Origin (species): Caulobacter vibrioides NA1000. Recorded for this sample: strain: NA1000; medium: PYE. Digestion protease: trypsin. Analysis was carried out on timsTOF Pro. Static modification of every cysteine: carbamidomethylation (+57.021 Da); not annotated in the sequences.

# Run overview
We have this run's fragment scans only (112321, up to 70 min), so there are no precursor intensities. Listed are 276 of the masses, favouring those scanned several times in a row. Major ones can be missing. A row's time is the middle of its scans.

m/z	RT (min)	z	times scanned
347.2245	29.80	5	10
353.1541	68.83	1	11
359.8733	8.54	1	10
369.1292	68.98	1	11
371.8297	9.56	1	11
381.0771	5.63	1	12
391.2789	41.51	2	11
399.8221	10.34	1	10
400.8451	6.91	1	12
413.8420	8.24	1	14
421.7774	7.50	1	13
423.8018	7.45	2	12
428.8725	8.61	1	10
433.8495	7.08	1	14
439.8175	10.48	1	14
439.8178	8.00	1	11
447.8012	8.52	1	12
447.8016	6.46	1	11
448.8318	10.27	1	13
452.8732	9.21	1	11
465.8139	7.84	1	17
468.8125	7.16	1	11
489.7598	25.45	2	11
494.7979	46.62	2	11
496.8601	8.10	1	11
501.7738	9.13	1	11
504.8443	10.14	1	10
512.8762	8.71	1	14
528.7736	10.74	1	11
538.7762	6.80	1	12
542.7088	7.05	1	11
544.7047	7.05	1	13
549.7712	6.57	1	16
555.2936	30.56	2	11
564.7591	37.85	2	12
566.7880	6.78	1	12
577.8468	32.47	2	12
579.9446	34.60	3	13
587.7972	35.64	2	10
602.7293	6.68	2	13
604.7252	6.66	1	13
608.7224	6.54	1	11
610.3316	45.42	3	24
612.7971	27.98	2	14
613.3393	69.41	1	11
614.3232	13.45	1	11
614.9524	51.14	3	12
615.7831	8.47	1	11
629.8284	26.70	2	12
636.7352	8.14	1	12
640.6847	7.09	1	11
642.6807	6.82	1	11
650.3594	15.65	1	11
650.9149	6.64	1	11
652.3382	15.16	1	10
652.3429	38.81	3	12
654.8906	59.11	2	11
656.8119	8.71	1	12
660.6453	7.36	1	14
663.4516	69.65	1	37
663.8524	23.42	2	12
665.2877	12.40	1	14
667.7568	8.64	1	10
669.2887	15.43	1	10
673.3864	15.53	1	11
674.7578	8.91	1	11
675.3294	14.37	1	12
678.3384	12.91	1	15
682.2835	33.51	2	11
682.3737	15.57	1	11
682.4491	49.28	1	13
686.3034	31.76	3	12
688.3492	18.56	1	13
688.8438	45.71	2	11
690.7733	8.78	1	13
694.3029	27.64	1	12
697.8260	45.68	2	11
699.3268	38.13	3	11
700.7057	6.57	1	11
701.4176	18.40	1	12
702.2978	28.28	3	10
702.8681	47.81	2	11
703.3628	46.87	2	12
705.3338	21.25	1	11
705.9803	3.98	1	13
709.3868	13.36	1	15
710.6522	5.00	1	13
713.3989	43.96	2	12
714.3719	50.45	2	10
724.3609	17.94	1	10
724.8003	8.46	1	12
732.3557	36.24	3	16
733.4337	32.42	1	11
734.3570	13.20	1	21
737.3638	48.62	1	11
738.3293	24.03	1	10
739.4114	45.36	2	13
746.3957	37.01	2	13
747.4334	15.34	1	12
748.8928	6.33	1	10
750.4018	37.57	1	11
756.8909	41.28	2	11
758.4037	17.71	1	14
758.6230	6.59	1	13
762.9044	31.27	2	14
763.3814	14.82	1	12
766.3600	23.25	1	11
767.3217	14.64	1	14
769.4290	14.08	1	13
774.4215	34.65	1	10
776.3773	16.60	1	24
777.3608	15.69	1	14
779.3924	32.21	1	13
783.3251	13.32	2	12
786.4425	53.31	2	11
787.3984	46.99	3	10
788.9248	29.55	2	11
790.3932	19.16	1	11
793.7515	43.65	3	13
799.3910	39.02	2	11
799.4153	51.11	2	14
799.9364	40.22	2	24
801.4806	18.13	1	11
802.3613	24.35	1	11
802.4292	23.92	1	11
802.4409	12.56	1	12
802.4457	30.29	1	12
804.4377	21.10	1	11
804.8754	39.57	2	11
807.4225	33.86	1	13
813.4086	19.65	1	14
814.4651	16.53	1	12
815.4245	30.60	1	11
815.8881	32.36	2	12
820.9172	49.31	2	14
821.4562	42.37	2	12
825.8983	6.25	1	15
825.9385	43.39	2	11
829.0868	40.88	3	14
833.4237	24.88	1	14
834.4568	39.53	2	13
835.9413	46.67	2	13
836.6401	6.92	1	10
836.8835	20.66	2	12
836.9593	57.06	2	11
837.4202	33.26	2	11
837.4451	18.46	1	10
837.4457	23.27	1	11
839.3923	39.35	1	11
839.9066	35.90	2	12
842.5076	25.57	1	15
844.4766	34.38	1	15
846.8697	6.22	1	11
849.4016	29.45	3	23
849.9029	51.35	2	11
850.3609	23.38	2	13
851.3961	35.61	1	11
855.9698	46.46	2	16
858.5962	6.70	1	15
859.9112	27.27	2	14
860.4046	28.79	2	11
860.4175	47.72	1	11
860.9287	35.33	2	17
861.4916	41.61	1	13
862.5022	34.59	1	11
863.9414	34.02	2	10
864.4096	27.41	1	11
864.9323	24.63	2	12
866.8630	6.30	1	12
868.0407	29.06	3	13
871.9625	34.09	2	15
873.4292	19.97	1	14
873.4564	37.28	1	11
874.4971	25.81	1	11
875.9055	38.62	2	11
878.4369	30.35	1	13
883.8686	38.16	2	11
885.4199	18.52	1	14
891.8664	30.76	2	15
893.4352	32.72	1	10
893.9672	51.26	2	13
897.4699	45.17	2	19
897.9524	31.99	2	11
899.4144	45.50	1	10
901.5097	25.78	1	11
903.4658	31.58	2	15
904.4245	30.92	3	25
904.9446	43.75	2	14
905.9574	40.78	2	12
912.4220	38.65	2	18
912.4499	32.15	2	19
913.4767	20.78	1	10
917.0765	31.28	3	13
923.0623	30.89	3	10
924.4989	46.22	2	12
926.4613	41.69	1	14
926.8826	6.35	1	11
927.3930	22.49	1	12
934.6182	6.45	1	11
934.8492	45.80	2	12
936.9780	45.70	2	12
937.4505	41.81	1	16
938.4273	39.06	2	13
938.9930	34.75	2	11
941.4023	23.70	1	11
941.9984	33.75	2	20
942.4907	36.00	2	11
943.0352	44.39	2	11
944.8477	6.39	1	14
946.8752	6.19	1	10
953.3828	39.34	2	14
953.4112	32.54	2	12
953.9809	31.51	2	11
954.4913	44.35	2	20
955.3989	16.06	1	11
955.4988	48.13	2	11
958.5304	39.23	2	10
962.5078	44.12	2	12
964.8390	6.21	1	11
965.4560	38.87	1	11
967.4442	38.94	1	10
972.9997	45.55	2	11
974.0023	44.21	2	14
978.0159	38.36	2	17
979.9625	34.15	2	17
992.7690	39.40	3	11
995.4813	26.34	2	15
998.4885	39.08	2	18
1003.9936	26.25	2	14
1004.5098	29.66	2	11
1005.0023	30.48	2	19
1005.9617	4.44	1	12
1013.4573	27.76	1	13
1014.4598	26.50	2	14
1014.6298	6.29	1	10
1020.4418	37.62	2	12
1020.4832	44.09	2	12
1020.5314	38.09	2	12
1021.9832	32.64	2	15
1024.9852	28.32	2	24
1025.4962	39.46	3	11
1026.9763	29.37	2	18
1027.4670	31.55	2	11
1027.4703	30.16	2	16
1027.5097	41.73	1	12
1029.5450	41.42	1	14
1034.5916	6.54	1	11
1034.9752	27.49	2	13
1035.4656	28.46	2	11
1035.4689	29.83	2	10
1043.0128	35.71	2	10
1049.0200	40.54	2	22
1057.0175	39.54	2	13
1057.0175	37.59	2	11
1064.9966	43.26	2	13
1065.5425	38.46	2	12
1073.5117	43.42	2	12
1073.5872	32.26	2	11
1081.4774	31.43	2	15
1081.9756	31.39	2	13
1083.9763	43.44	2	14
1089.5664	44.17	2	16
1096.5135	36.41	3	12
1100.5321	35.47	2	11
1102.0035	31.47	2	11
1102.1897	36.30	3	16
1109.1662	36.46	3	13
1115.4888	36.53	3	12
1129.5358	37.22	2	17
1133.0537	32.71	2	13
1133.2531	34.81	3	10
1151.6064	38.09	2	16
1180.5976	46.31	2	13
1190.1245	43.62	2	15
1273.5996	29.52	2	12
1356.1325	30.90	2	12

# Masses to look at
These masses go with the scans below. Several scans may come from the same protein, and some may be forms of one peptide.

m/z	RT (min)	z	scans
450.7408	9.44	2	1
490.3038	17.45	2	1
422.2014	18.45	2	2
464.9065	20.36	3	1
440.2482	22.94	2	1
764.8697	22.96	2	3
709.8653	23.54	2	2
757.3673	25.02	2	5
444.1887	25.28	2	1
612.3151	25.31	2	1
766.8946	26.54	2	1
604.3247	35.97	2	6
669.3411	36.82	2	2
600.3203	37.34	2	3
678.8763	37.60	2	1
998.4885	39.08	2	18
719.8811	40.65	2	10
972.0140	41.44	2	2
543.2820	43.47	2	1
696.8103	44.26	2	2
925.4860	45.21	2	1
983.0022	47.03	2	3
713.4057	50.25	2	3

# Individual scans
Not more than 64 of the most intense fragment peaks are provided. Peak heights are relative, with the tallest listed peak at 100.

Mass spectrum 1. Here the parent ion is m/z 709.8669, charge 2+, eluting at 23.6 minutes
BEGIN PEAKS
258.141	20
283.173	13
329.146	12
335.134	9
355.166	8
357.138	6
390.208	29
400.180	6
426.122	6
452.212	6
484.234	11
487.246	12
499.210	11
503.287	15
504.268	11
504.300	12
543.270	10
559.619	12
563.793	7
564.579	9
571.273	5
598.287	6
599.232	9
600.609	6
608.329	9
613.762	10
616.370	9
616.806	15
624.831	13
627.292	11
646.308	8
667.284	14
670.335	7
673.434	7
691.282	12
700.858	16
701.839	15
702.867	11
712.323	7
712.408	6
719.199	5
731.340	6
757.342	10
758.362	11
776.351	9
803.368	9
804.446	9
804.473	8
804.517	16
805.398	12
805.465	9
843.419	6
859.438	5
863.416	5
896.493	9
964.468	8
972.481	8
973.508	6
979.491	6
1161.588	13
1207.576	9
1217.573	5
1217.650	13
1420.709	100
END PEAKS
Peptide matches:
  SVAGDGQSTLINTR (confidence 90%)
Assigned peaks: 258.141 (b3+), 390.208 (y3+), 503.287 (y4+), 616.370 (y5+), 616.806 (y12++), 700.858 (prec-H2O++), 804.446 (y7+)

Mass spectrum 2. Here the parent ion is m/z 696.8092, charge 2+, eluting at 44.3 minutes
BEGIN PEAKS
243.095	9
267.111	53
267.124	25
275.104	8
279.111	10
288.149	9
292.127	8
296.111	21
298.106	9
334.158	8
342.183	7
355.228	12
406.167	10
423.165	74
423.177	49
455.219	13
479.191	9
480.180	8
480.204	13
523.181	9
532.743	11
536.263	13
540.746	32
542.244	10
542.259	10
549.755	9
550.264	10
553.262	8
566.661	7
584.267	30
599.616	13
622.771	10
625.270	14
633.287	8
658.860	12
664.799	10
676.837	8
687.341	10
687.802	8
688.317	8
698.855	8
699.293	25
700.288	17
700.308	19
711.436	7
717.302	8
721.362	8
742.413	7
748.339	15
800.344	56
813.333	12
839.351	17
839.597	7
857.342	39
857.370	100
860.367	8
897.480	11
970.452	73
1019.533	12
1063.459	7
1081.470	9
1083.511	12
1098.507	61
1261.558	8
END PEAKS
Peptide matches:
  MYQLGTDMFMR (confidence 99%)
Assigned peaks: 267.111 (a2+), 288.149 (y2-H2O+), 292.127 (internal YQ), 423.165 (b3+), 536.263 (b4+), 540.746 (y9-H2O++), 549.755 (y9++), 584.267 (y4+), 622.771 (y10-NH3++), 687.802 (prec-H2O++), 699.293 (y5+), 800.344 (y6+), 839.351 (y7-H2O+), 857.370 (y7+), 970.452 (y8+), 1081.470 (y9-NH3+), 1098.507 (y9+), 1261.558 (y10+)

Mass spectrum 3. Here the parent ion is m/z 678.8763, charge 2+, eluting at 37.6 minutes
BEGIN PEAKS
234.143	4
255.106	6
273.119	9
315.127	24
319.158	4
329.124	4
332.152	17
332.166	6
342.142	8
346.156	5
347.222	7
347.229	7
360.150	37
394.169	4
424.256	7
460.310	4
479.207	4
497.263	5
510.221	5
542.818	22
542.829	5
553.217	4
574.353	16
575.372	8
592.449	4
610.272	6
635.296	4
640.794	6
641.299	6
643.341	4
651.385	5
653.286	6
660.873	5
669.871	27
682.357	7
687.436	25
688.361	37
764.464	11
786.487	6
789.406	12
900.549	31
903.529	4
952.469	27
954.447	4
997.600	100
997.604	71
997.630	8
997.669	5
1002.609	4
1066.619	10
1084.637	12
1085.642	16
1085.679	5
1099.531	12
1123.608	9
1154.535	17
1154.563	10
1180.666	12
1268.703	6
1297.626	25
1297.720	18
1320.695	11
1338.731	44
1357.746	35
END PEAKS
Peptide matches:
  ASNSPGGVINLISK (confidence 50%)
  ASNSPGGVINLLSK (confidence 50%)
Leucine and isoleucine cannot be told apart here.
Assigned peaks (top candidate): 234.143 (y2+), 255.106 (b3-H2O+), 273.119 (b3+), 342.142 (b4-H2O+), 347.229 (y3+), 360.150 (b4+), 424.256 (internal PGGVI), 460.310 (y4+), 542.818 (y11++), 574.353 (y5+), 653.286 (b8-NH3+), 669.871 (prec-H2O++), 687.436 (y6+), 900.549 (y9+), 997.604 (y10+), 1066.619 (y11-H2O+), 1084.637 (y11+), 1085.642 (y11+ M+1), 1123.608 (b12+), 1180.666 (y12-H2O+)

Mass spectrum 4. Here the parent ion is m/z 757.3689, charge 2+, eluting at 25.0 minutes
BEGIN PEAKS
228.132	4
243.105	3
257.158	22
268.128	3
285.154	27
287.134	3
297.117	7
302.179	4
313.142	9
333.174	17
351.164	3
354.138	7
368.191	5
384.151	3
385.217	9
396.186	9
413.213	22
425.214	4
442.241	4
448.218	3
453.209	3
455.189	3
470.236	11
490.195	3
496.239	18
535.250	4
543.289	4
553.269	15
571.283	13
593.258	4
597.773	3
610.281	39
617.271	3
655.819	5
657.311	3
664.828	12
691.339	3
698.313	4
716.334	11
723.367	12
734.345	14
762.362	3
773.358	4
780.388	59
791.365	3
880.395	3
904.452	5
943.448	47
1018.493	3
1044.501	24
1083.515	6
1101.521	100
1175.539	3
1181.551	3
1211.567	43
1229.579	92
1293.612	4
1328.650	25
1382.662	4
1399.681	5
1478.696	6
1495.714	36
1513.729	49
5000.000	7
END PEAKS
Peptide matches:
  GGAVQGTYGLNYGEK (confidence 99%)
Assigned peaks: 228.132 (internal VQ), 257.158 (a4+), 285.154 (b4+), 287.134 (internal QGT), 333.174 (y3+), 385.217 (a5+), 396.186 (b5-NH3+), 413.213 (b5+), 442.241 (a6+), 448.218 (internal YGLN), 453.209 (b6-NH3+), 470.236 (b6+), 496.239 (y4+), 543.289 (a7+), 553.269 (b7-H2O+), 571.283 (b7+), 593.258 (y5-NH3+), 610.281 (y5+), 655.819 (y12-H2O++), 664.828 (y12++), 691.339 (y13-H2O++), 716.334 (b8-H2O+), 723.367 (y6+), 734.345 (b8+), 773.358 (b9-H2O+), 780.388 (y7+), 791.365 (b9+), 904.452 (b10+), 943.448 (y8+), 1018.493 (b11+), 1044.501 (y9+), 1083.515 (y10-H2O+), 1101.521 (y10+), 1181.551 (b12+), 1211.567 (y11-H2O+), 1229.579 (y11+), 1328.650 (y12+), 1382.662 (y13-NH3+), 1399.681 (y13+), 1513.729 (prec+)

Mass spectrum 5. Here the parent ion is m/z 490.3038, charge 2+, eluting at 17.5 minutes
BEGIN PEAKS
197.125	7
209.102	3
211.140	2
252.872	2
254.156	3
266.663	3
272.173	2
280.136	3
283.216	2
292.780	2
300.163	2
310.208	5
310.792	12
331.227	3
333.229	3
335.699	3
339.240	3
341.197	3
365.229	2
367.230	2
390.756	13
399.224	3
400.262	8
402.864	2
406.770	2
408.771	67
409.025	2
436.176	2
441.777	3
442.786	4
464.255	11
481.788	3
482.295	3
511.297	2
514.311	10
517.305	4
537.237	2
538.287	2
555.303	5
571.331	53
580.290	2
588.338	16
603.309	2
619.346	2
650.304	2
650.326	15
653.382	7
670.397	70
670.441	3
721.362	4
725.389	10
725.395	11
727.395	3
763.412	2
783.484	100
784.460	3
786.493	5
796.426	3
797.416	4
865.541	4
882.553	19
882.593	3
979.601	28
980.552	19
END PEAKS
Peptide matches:
  PVLVGNKPR (confidence 99%)
Assigned peaks: 197.125 (b2+), 272.173 (y2+), 300.163 (internal GNK), 310.208 (b3+), 335.699 (y6++), 400.262 (y3+), 441.777 (y8++), 481.788 (prec-NH3++), 514.311 (y4+), 571.331 (y5+), 653.382 (y6-NH3+), 670.397 (y6+), 783.484 (y7+), 865.541 (y8-NH3+), 882.553 (y8+), 979.601 (prec+)

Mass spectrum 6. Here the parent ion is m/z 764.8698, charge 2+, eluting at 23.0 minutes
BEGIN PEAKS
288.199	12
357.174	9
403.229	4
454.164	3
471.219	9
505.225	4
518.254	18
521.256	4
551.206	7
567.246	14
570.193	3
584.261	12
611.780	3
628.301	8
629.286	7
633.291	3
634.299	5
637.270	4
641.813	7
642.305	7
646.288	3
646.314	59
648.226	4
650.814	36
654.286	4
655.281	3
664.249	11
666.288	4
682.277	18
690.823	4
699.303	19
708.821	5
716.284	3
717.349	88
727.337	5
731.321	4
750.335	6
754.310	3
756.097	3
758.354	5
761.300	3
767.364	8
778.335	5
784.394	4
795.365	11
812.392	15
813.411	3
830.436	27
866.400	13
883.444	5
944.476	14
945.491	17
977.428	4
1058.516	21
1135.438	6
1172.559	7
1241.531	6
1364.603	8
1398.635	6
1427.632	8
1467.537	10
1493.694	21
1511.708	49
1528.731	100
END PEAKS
Peptide matches:
  LDQNNNLAQDDLR (confidence 99%)
Assigned peaks: 288.199 (y2+), 357.174 (b3+), 403.229 (y3+), 471.219 (b4+), 518.254 (y4+), 521.256 (y9-NH3++), 567.246 (b5-H2O+), 628.301 (y5-H2O+), 629.286 (y5-NH3+), 641.813 (y11-H2O++), 642.305 (y11-NH3++), 646.314 (y5+), 650.814 (y11++), 682.277 (b6-NH3+), 699.303 (b6+), 717.349 (y6+), 784.394 (a7+), 795.365 (b7-NH3+), 812.392 (b7+), 813.411 (y7-NH3+), 830.436 (y7+), 866.400 (b8-NH3+), 944.476 (y8+), 1058.516 (y9+), 1172.559 (y10+), 1241.531 (b11+), 1398.635 (y12-NH3+), 1528.731 (prec+)

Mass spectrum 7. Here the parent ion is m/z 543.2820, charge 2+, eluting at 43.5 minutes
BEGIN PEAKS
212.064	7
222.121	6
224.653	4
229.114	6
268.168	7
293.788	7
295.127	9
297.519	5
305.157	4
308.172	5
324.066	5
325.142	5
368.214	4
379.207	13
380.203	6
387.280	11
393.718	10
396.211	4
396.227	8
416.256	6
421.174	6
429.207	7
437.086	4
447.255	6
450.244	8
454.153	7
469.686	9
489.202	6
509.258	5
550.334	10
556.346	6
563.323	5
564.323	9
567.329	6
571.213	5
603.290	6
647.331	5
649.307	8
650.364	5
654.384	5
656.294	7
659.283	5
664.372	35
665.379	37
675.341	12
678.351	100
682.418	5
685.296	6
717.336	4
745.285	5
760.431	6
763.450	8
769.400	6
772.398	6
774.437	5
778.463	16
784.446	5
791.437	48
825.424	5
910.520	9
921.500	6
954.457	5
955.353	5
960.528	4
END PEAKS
Peptide matches:
  AVHAALDLFE (confidence 99%)
Assigned peaks: 295.127 (y2+), 308.172 (b3+), 379.207 (b4+), 396.227 (b8++), 450.244 (b5+), 563.323 (b6+), 678.351 (b7+), 791.437 (b8+)

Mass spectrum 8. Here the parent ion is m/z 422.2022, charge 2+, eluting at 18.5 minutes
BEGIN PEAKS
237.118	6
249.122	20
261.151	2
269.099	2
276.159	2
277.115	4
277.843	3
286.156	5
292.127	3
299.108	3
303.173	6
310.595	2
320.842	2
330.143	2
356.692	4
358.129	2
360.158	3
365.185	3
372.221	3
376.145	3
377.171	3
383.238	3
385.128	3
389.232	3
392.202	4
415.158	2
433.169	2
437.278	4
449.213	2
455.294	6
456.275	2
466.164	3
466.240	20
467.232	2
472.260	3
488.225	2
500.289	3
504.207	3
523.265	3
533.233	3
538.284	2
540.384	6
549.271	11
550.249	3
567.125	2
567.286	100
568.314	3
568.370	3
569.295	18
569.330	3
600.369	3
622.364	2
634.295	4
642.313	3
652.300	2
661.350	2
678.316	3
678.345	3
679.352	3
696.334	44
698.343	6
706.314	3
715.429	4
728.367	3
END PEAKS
Peptide matches:
  FETYGAR (confidence 95%)
Assigned peaks: 249.122 (a2+), 277.115 (b2+), 286.156 (y3-NH3+), 292.127 (internal YGA), 303.173 (y3+), 360.158 (b3-H2O+), 449.213 (y4-NH3+), 466.240 (y4+), 549.271 (y5-H2O+), 567.286 (y5+), 678.316 (y6-H2O+), 696.334 (y6+)

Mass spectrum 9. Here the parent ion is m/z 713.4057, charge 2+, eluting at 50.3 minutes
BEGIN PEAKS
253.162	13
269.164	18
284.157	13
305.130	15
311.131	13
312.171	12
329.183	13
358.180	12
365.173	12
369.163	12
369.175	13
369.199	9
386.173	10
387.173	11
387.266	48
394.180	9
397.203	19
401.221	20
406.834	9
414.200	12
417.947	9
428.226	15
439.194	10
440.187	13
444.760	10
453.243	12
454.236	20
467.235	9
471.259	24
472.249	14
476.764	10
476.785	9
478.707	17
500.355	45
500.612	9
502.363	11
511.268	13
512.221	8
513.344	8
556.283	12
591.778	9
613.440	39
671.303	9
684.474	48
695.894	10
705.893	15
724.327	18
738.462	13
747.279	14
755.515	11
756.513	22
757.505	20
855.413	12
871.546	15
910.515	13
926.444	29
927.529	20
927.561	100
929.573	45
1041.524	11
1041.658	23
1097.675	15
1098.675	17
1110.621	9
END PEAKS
Peptide matches:
  AAADGLGDAALLIVR (confidence 99%)
Assigned peaks: 311.131 (b4-H2O+), 386.173 (b5+), 387.266 (y3+), 500.355 (y4+), 556.283 (b7+), 613.440 (y5+), 671.303 (b8+), 684.474 (y6+), 724.327 (b9-H2O+), 755.515 (y7+), 926.444 (b11+), 927.561 (y9+), 1097.675 (y11+), 1098.675 (y11+ M+1)

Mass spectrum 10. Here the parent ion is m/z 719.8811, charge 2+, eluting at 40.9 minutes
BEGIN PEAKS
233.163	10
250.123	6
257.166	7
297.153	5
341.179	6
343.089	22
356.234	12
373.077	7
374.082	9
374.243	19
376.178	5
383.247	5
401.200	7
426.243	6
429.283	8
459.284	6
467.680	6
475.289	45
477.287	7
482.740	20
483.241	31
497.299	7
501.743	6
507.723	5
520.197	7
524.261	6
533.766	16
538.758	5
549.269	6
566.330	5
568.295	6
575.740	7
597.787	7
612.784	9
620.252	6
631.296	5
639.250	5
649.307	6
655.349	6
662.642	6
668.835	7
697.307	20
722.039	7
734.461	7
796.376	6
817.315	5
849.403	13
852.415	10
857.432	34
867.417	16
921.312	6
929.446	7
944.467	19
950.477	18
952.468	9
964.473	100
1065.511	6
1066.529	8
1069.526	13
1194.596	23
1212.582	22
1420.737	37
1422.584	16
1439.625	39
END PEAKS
Peptide matches:
  LLFTPAVDYNTGK (confidence 50%)
  LLFTPAVNYDTGK (confidence 35%)
Another sequence also explains some of the peaks.
Assigned peaks (top candidate): 356.234 (b3-H2O+), 374.243 (b3+), 475.289 (b4+), 482.740 (y9++), 524.261 (y10-H2O++), 597.787 (y11-H2O++), 697.307 (y6+), 796.376 (y7+), 849.403 (y8-H2O+), 867.417 (y8+), 964.473 (y9+), 1065.511 (y10+), 1194.596 (y11-H2O+), 1212.582 (y11+)

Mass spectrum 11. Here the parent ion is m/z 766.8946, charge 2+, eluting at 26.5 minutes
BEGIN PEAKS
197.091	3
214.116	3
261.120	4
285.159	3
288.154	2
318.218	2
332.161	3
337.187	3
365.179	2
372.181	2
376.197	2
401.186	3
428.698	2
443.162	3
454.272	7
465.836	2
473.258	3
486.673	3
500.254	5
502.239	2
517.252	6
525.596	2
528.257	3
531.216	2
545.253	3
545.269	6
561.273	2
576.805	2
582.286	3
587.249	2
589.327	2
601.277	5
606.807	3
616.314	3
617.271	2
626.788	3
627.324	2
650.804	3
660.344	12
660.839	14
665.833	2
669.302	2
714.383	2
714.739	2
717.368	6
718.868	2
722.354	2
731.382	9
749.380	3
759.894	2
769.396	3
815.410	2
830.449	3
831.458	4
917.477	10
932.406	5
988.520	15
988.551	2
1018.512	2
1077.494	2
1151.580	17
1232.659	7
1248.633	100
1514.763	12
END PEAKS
Peptide matches:
  VNAPYASLNYHVGK (confidence 99%)
Assigned peaks: 197.091 (b2-NH3+), 214.116 (b2+), 285.159 (b3+), 332.161 (internal APY), 365.179 (b4-NH3+), 528.257 (internal LNYH), 545.269 (b5+), 616.314 (b6+), 660.344 (y12++), 717.368 (y6+), 830.449 (y7+), 831.458 (y7+ M+1), 917.477 (y8+), 988.520 (y9+), 1151.580 (y10+), 1248.633 (y11+)

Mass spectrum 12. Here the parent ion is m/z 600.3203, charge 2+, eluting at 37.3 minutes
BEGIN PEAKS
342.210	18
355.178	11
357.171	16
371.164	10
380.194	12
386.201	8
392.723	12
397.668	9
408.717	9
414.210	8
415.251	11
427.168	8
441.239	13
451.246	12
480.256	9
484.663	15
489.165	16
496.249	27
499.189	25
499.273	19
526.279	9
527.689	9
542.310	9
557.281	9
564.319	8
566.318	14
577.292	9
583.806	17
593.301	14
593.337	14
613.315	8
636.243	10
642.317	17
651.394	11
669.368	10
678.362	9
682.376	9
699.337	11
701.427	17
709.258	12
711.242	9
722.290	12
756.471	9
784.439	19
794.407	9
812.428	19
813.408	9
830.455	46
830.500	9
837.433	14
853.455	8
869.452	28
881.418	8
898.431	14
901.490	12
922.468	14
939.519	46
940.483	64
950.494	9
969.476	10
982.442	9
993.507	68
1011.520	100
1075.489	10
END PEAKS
Peptide matches:
  GTGGGLAGAGIGAAIG (confidence 50%)
  GTGGGLAGAGLGAAIG (confidence 30%)
Leucine and isoleucine cannot be told apart here.
Assigned peaks (top candidate): 496.249 (b7-H2O+), 642.317 (b9+), 699.337 (b10+), 794.407 (b11-H2O+), 812.428 (b11+), 869.452 (b12+), 922.468 (b13-H2O+), 940.483 (b13+), 993.507 (b14-H2O+), 1011.520 (b14+)

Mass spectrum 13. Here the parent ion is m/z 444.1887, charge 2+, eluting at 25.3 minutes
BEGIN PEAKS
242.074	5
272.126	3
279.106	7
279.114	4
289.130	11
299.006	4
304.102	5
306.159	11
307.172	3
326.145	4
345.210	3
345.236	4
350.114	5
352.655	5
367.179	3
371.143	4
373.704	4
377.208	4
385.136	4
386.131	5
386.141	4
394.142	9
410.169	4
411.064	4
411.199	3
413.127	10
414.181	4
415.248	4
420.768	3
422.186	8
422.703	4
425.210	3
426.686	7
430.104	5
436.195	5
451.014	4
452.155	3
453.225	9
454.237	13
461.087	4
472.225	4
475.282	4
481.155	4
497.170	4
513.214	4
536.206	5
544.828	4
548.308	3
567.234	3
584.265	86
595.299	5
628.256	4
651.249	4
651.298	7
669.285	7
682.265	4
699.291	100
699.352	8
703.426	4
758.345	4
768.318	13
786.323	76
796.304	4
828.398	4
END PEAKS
Peptide matches:
  TSDMFMR (confidence 99%)
Assigned peaks: 279.114 (internal MF), 289.130 (y2-NH3+), 306.159 (y2+), 394.142 (internal DMF), 436.195 (y3-NH3+), 453.225 (y3+), 567.234 (y4-NH3+), 584.265 (y4+), 682.265 (y5-NH3+), 699.291 (y5+), 768.318 (y6-H2O+), 786.323 (y6+)

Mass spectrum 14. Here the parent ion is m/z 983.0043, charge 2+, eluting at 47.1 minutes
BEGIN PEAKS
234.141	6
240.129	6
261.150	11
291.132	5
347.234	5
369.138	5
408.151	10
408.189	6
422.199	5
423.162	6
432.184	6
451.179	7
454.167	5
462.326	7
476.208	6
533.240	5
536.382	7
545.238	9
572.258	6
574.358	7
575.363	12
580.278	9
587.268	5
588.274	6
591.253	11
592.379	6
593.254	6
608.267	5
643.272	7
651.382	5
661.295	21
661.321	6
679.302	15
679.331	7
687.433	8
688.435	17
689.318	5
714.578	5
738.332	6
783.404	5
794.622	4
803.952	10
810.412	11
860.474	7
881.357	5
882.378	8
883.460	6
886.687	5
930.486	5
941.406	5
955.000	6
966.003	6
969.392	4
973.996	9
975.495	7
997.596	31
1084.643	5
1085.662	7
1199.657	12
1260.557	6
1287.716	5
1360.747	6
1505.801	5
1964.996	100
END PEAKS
Peptide matches:
  GGSASTFASN(deam)SPGGVINLISK (confidence 45%)
  GGSASTFASN(deam)SPGGVINLLSK (confidence 45%)
Leucine and isoleucine cannot be told apart here.
Assigned peaks (top candidate): 234.141 (y2+), 347.234 (y3+), 574.358 (y5+), 608.267 (b7+), 661.295 (b8-H2O+), 679.302 (b8+), 687.433 (y6+), 881.357 (b10+), 973.996 (prec-H2O++), 997.596 (y10+), 1084.643 (y11+), 1199.657 (y12+), 1260.557 (b15-H2O+), 1964.996 (prec+)

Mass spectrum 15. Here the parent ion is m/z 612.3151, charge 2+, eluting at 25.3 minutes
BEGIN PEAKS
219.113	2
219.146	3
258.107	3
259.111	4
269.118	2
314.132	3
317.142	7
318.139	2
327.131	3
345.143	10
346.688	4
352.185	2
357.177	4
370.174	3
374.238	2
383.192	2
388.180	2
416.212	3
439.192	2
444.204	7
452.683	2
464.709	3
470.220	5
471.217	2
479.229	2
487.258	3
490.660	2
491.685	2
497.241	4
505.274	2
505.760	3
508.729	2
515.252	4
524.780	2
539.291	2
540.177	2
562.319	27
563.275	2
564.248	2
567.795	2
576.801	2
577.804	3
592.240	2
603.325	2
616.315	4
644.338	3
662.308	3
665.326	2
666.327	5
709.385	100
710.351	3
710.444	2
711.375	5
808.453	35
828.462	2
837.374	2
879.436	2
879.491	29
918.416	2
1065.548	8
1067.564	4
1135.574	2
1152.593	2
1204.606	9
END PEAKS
Peptide matches:
  ASGEAVFSTGVAK (confidence 99%)
Assigned peaks: 258.107 (internal GEA), 317.142 (a4+), 327.131 (b4-H2O+), 345.143 (b4+), 346.688 (y7-NH3++), 357.177 (internal GEAV), 374.238 (y4+), 497.241 (b6-H2O+), 515.252 (b6+), 562.319 (y6+), 567.795 (y12-H2O++), 576.801 (y12++), 662.308 (b7+), 709.385 (y7+), 808.453 (y8+), 879.491 (y9+), 1065.548 (y11+), 1135.574 (y12-NH3+), 1152.593 (y12+)

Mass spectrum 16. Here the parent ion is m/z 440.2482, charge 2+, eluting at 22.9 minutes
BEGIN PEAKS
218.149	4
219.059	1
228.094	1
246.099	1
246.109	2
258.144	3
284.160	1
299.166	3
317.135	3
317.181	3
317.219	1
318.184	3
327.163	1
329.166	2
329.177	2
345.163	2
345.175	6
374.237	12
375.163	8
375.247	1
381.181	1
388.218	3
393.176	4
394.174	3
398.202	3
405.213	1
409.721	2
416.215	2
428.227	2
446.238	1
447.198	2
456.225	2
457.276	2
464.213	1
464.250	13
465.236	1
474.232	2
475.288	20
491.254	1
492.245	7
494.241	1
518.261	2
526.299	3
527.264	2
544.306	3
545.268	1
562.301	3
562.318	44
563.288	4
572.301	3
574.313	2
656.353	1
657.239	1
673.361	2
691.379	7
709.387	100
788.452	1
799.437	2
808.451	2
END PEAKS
Relative to scan 15, this peptide measures about 344.13 Da lighter. Shared peaks include scan 15's y4+, y6+, y7+ and y8+.
Peptide matches:
  AVFSTGVAK (confidence 99%)
Assigned peaks: 218.149 (y2+), 246.109 (internal STG), 258.144 (internal TGV), 317.219 (y3+), 318.184 (b3+), 345.175 (internal STGV), 374.237 (y4+), 393.176 (internal FSTG), 405.213 (b4+), 457.276 (y5-H2O+), 475.288 (y5+), 544.306 (y6-H2O+), 545.268 (b6-H2O+), 562.318 (y6+), 563.288 (b6+), 691.379 (y7-H2O+), 709.387 (y7+), 808.451 (y8+)

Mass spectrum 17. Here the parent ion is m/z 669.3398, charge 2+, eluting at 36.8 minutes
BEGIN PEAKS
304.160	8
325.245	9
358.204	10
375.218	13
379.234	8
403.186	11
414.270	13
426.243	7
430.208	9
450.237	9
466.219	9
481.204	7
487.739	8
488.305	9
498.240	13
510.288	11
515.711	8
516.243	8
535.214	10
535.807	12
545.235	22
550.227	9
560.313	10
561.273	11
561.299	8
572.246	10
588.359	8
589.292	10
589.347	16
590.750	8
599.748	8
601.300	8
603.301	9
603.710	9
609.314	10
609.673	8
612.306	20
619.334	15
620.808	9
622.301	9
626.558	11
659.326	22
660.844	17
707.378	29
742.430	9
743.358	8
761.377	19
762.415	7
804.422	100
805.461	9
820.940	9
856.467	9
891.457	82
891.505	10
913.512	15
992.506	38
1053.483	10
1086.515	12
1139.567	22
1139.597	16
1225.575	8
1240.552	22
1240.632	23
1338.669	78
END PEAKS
Peptide matches:
  PTFTSPANFDIK (confidence 99%)
Assigned peaks: 358.204 (y3-NH3+), 375.218 (y3+), 430.208 (internal PANF), 516.243 (b5-H2O+), 545.235 (internal PANFD), 612.306 (y11-NH3++), 620.808 (y11++), 707.378 (y6+), 804.422 (y7+), 891.457 (y8+), 992.506 (y9+), 1139.567 (y10+), 1240.632 (y11+)

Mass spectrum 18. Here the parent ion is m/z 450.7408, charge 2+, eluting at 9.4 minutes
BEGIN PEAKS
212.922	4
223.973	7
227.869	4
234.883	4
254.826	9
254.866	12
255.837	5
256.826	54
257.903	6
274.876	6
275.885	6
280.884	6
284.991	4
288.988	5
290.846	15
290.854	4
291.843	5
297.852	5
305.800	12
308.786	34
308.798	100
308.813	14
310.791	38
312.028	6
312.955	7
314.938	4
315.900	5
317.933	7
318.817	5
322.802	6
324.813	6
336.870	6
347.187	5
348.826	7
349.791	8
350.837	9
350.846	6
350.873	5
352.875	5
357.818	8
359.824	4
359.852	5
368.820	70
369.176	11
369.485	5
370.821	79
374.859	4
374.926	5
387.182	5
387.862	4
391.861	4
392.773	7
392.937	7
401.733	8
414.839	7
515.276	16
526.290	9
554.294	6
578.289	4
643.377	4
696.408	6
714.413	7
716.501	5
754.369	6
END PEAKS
Peptide matches:
  ADAKPAAEK (confidence 70%)
Assigned peaks: 347.187 (y3+), 369.176 (b4-NH3+), 515.276 (y5+), 554.294 (b6+), 643.377 (y6+), 696.408 (y7-H2O+), 714.413 (y7+), 754.369 (b8+)

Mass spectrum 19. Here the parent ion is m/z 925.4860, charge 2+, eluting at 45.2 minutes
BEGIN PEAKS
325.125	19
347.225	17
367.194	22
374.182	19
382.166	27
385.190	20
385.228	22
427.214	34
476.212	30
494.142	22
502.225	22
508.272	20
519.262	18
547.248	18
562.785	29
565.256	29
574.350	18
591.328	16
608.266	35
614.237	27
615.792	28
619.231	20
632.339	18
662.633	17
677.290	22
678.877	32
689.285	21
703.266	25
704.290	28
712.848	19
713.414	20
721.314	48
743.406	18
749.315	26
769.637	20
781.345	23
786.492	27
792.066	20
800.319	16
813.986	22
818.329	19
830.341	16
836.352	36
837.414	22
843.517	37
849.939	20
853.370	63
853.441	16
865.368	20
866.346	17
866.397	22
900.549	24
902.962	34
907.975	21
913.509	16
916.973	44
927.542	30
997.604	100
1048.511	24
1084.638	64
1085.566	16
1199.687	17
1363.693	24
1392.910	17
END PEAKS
Peptide matches:
  SASTFASNSPGGVINLISK (confidence 45%)
  SASTFASNSPGGVINLLSK (confidence 45%)
Leucine and isoleucine cannot be told apart here.
Assigned peaks (top candidate): 347.225 (y3+), 476.212 (b5-H2O+), 547.248 (b6-H2O+), 565.256 (b6+), 574.350 (y5+), 591.328 (y12-NH3++), 678.877 (y14++), 743.406 (y15-H2O++), 749.315 (b8-NH3+), 836.352 (b9-NH3+), 843.517 (y8+), 853.370 (b9+), 900.549 (y9+), 916.973 (prec-NH3++), 997.604 (y10+), 1084.638 (y11+)

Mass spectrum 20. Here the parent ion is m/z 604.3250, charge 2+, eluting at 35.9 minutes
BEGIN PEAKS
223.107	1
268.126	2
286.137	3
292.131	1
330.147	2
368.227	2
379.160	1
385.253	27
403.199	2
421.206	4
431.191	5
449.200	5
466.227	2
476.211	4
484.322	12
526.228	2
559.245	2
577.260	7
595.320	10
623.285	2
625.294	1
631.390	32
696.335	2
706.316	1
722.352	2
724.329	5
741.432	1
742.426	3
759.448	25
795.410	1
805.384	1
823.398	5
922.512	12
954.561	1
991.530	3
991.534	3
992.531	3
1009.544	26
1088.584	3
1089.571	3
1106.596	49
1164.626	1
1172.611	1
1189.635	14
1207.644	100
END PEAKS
Peptide matches:
  TPSYQFVPIR (confidence 99%)
Assigned peaks: 268.126 (b3-H2O+), 286.137 (b3+), 292.131 (internal YQ), 368.227 (y3-NH3+), 379.160 (internal SYQ), 385.253 (y3+), 421.206 (a4+), 431.191 (b4-H2O+), 449.200 (b4+), 476.211 (internal PSYQ), 484.322 (y4+), 526.228 (internal SYQF), 559.245 (b5-H2O+), 577.260 (b5+), 595.320 (prec-H2O++), 623.285 (internal PSYQF), 631.390 (y5+), 696.335 (a6+), 706.316 (b6-H2O+), 722.352 (internal PSYQFV), 724.329 (b6+), 742.426 (y6-NH3+), 759.448 (y6+), 805.384 (b7-H2O+), 823.398 (b7+), 922.512 (y7+), 991.534 (y8-H2O+), 992.531 (y8-H2O+ M+1), 1009.544 (y8+), 1088.584 (y9-H2O+), 1089.571 (y9-NH3+), 1106.596 (y9+), 1207.644 (prec+)

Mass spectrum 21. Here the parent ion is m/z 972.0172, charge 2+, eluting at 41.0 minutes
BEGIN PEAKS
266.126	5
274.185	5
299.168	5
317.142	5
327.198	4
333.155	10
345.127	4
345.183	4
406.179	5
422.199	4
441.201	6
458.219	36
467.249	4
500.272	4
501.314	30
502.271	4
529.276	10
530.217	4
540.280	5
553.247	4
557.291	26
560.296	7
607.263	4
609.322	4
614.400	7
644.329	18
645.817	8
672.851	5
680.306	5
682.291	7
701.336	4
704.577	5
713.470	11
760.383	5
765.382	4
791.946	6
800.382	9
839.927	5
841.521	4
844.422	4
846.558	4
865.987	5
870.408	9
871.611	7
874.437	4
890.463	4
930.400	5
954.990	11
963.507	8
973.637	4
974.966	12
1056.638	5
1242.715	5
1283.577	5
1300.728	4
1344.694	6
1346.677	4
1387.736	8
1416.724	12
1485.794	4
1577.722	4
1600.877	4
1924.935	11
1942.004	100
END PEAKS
Peptide matches:
  NTQ(deam)IVSGADGSAQVLNIVR (confidence 60%)
  N(deam)TQIVSGADGSAQVLNIVR (confidence 35%)
The peaks do not settle the modification site.
Assigned peaks (top candidate): 274.185 (y2+), 299.168 (internal AQV), 317.142 (a3+), 441.201 (b4-NH3+), 458.219 (b4+), 501.314 (y4+), 557.291 (b5+), 614.400 (y5+), 644.329 (b6+), 701.336 (b7+), 713.470 (y6+), 841.521 (y7+), 963.507 (prec-NH3++), 1485.794 (y15+)

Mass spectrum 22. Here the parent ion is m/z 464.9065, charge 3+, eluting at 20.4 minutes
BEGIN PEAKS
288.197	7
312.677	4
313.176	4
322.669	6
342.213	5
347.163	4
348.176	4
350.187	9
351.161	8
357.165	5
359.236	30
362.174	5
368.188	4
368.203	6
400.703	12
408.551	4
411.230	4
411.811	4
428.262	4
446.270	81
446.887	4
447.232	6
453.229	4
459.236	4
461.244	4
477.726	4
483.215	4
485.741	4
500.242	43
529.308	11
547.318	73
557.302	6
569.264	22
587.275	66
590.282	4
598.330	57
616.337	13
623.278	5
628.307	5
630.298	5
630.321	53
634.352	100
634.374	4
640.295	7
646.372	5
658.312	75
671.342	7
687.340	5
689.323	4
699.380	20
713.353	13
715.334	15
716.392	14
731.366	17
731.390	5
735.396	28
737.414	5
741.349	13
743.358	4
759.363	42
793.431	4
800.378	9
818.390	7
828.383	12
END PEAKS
Peptide matches:
  DRLDSATSTSALR (confidence 99%)
Assigned peaks: 288.197 (y2+), 342.213 (y3-NH3+), 359.236 (y3+), 368.188 (b3-NH3+), 368.203 (y7++), 428.262 (y4-H2O+), 446.270 (y4+), 447.232 (y9++), 459.236 (prec-NH3+++), 483.215 (b4-NH3+), 500.242 (b4+), 529.308 (y5-H2O+), 547.318 (y5+), 569.264 (b5-H2O+), 587.275 (b5+), 616.337 (y6-H2O+), 630.321 (a6+), 634.352 (y6+), 640.295 (b6-H2O+), 658.312 (b6+), 731.366 (a7+), 735.396 (y7+), 741.349 (b7-H2O+), 759.363 (b7+), 828.383 (b8-H2O+)

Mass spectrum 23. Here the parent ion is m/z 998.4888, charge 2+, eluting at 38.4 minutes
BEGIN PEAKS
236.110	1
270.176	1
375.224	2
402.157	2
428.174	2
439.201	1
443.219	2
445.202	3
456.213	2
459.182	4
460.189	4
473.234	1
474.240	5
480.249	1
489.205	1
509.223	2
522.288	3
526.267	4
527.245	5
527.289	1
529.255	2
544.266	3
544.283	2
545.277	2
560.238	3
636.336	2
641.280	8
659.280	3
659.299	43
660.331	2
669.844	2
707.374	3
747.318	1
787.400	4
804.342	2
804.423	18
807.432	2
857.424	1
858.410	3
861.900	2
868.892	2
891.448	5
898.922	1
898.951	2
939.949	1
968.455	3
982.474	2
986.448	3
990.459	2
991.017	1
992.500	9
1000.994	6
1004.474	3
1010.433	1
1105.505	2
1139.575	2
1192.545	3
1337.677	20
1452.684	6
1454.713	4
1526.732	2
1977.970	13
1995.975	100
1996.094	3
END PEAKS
Compared with scan 17, this peptide measures about 658.30 Da heavier. Recurring here: that scan's y3+, y6+, y7+, y8+, y9+ and y10+.
Peptide matches:
  VTGTNADPTFTSPANFDIK (confidence 99%)
Assigned peaks: 375.224 (y3+), 456.213 (b5-NH3+), 473.234 (b5+), 522.288 (y4+), 526.267 (b6-H2O+), 527.245 (b6-NH3+), 544.266 (b6+), 636.336 (y5+), 641.280 (b7-H2O+), 659.299 (b7+), 660.331 (y12-H2O++), 707.374 (y6+), 787.400 (y7-NH3+), 804.423 (y7+), 891.448 (y8+), 939.949 (y18-H2O++), 986.448 (b10-H2O+), 992.500 (y9+), 1004.474 (b10+), 1105.505 (b11+), 1139.575 (y10+), 1192.545 (b12+), 1337.677 (y12+), 1452.684 (y13+)

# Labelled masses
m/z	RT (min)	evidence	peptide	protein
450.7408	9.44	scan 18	ADAKPAAEK (uncertain)	TonB-dependent receptor (A0A0H3CB68), if the peptide is right
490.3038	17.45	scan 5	PVLVGNKPR	a variant or close relative of TonB-dependent receptor (A0A0H3CB68)
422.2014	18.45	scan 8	FETYGAR	TonB-dependent receptor (A0A0H3CB68)
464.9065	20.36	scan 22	DRLDSATSTSALR	TonB-dependent receptor (A0A0H3CB68)
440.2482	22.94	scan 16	AVFSTGVAK	TonB-dependent receptor (A0A0H3CB68)
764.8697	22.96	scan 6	LDQNNNLAQDDLR	a variant or close relative of TonB-dependent receptor (A0A0H3CB68)
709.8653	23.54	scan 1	SVAGDGQSTLINTR	a variant or close relative of TonB-dependent receptor (A0A0H3CB68)
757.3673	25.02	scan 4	GGAVQGTYGLNYGEK	TonB-dependent receptor (A0A0H3CB68)
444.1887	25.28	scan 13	TSDMFMR	TonB-dependent receptor (A0A0H3CB68)
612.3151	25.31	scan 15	ASGEAVFSTGVAK	TonB-dependent receptor (A0A0H3CB68)
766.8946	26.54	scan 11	VNAPYASLNYHVGK	a variant or close relative of TonB-dependent receptor (A0A0H3CB68)
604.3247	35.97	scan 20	TPSYQFVPIR	TonB-dependent receptor (A0A0H3CB68)
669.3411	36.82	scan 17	PTFTSPANFDIK	a variant or close relative of TonB-dependent receptor (A0A0H3CB68)
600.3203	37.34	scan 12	GTGGGLAGAGIGAAIG (only a guess)	17 kDa surface antigen (A0A0H3C987), if the peptide is right
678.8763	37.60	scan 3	ASNSPGGVINLISK (I or L uncertain)	TonB-dependent receptor (A0A0H3CB68)
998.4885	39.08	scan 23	VTGTNADPTFTSPANFDIK	a variant or close relative of TonB-dependent receptor (A0A0H3CB68)
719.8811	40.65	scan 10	LLFTPAVDYNTGK (uncertain)	TonB-dependent receptor (A0A0H3CB68), if the peptide is right
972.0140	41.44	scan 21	NTQ(deam)IVSGADGSAQVLNIVR (site uncertain)	a variant or close relative of TonB-dependent receptor (A0A0H3CB68)
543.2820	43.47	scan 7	AVHAALDLFE	Glutathione S-transferase (A0A0H3C3W1)
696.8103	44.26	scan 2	MYQLGTDMFMR	a variant or close relative of TonB-dependent receptor (A0A0H3CB68)
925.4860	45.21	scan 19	SASTFASNSPGGVINLISK (I or L uncertain)	TonB-dependent receptor (A0A0H3CB68)
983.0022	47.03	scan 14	GGSASTFASN(deam)SPGGVINLISK (I or L uncertain)	TonB-dependent receptor (A0A0H3CB68)
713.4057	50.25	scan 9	AAADGLGDAALLIVR	Glutathione S-transferase (A0A0H3C3W1)

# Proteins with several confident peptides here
- Scans 1, 2, 3, 4, 5, 6, 8, 11, 13, 14, 15, 16, 17, 19, 20, 21, 22 and 23: 18 peptides of TonB-dependent receptor (CCNA_03248, A0A0H3CB68) or of its close relatives. Scans 10 and 18 may belong here too.
- Scans 7 and 9: 2 peptides of Glutathione S-transferase (CCNA_00146, A0A0H3C3W1). These scans cover residues 95-109 and 129-138 of its 197 residues.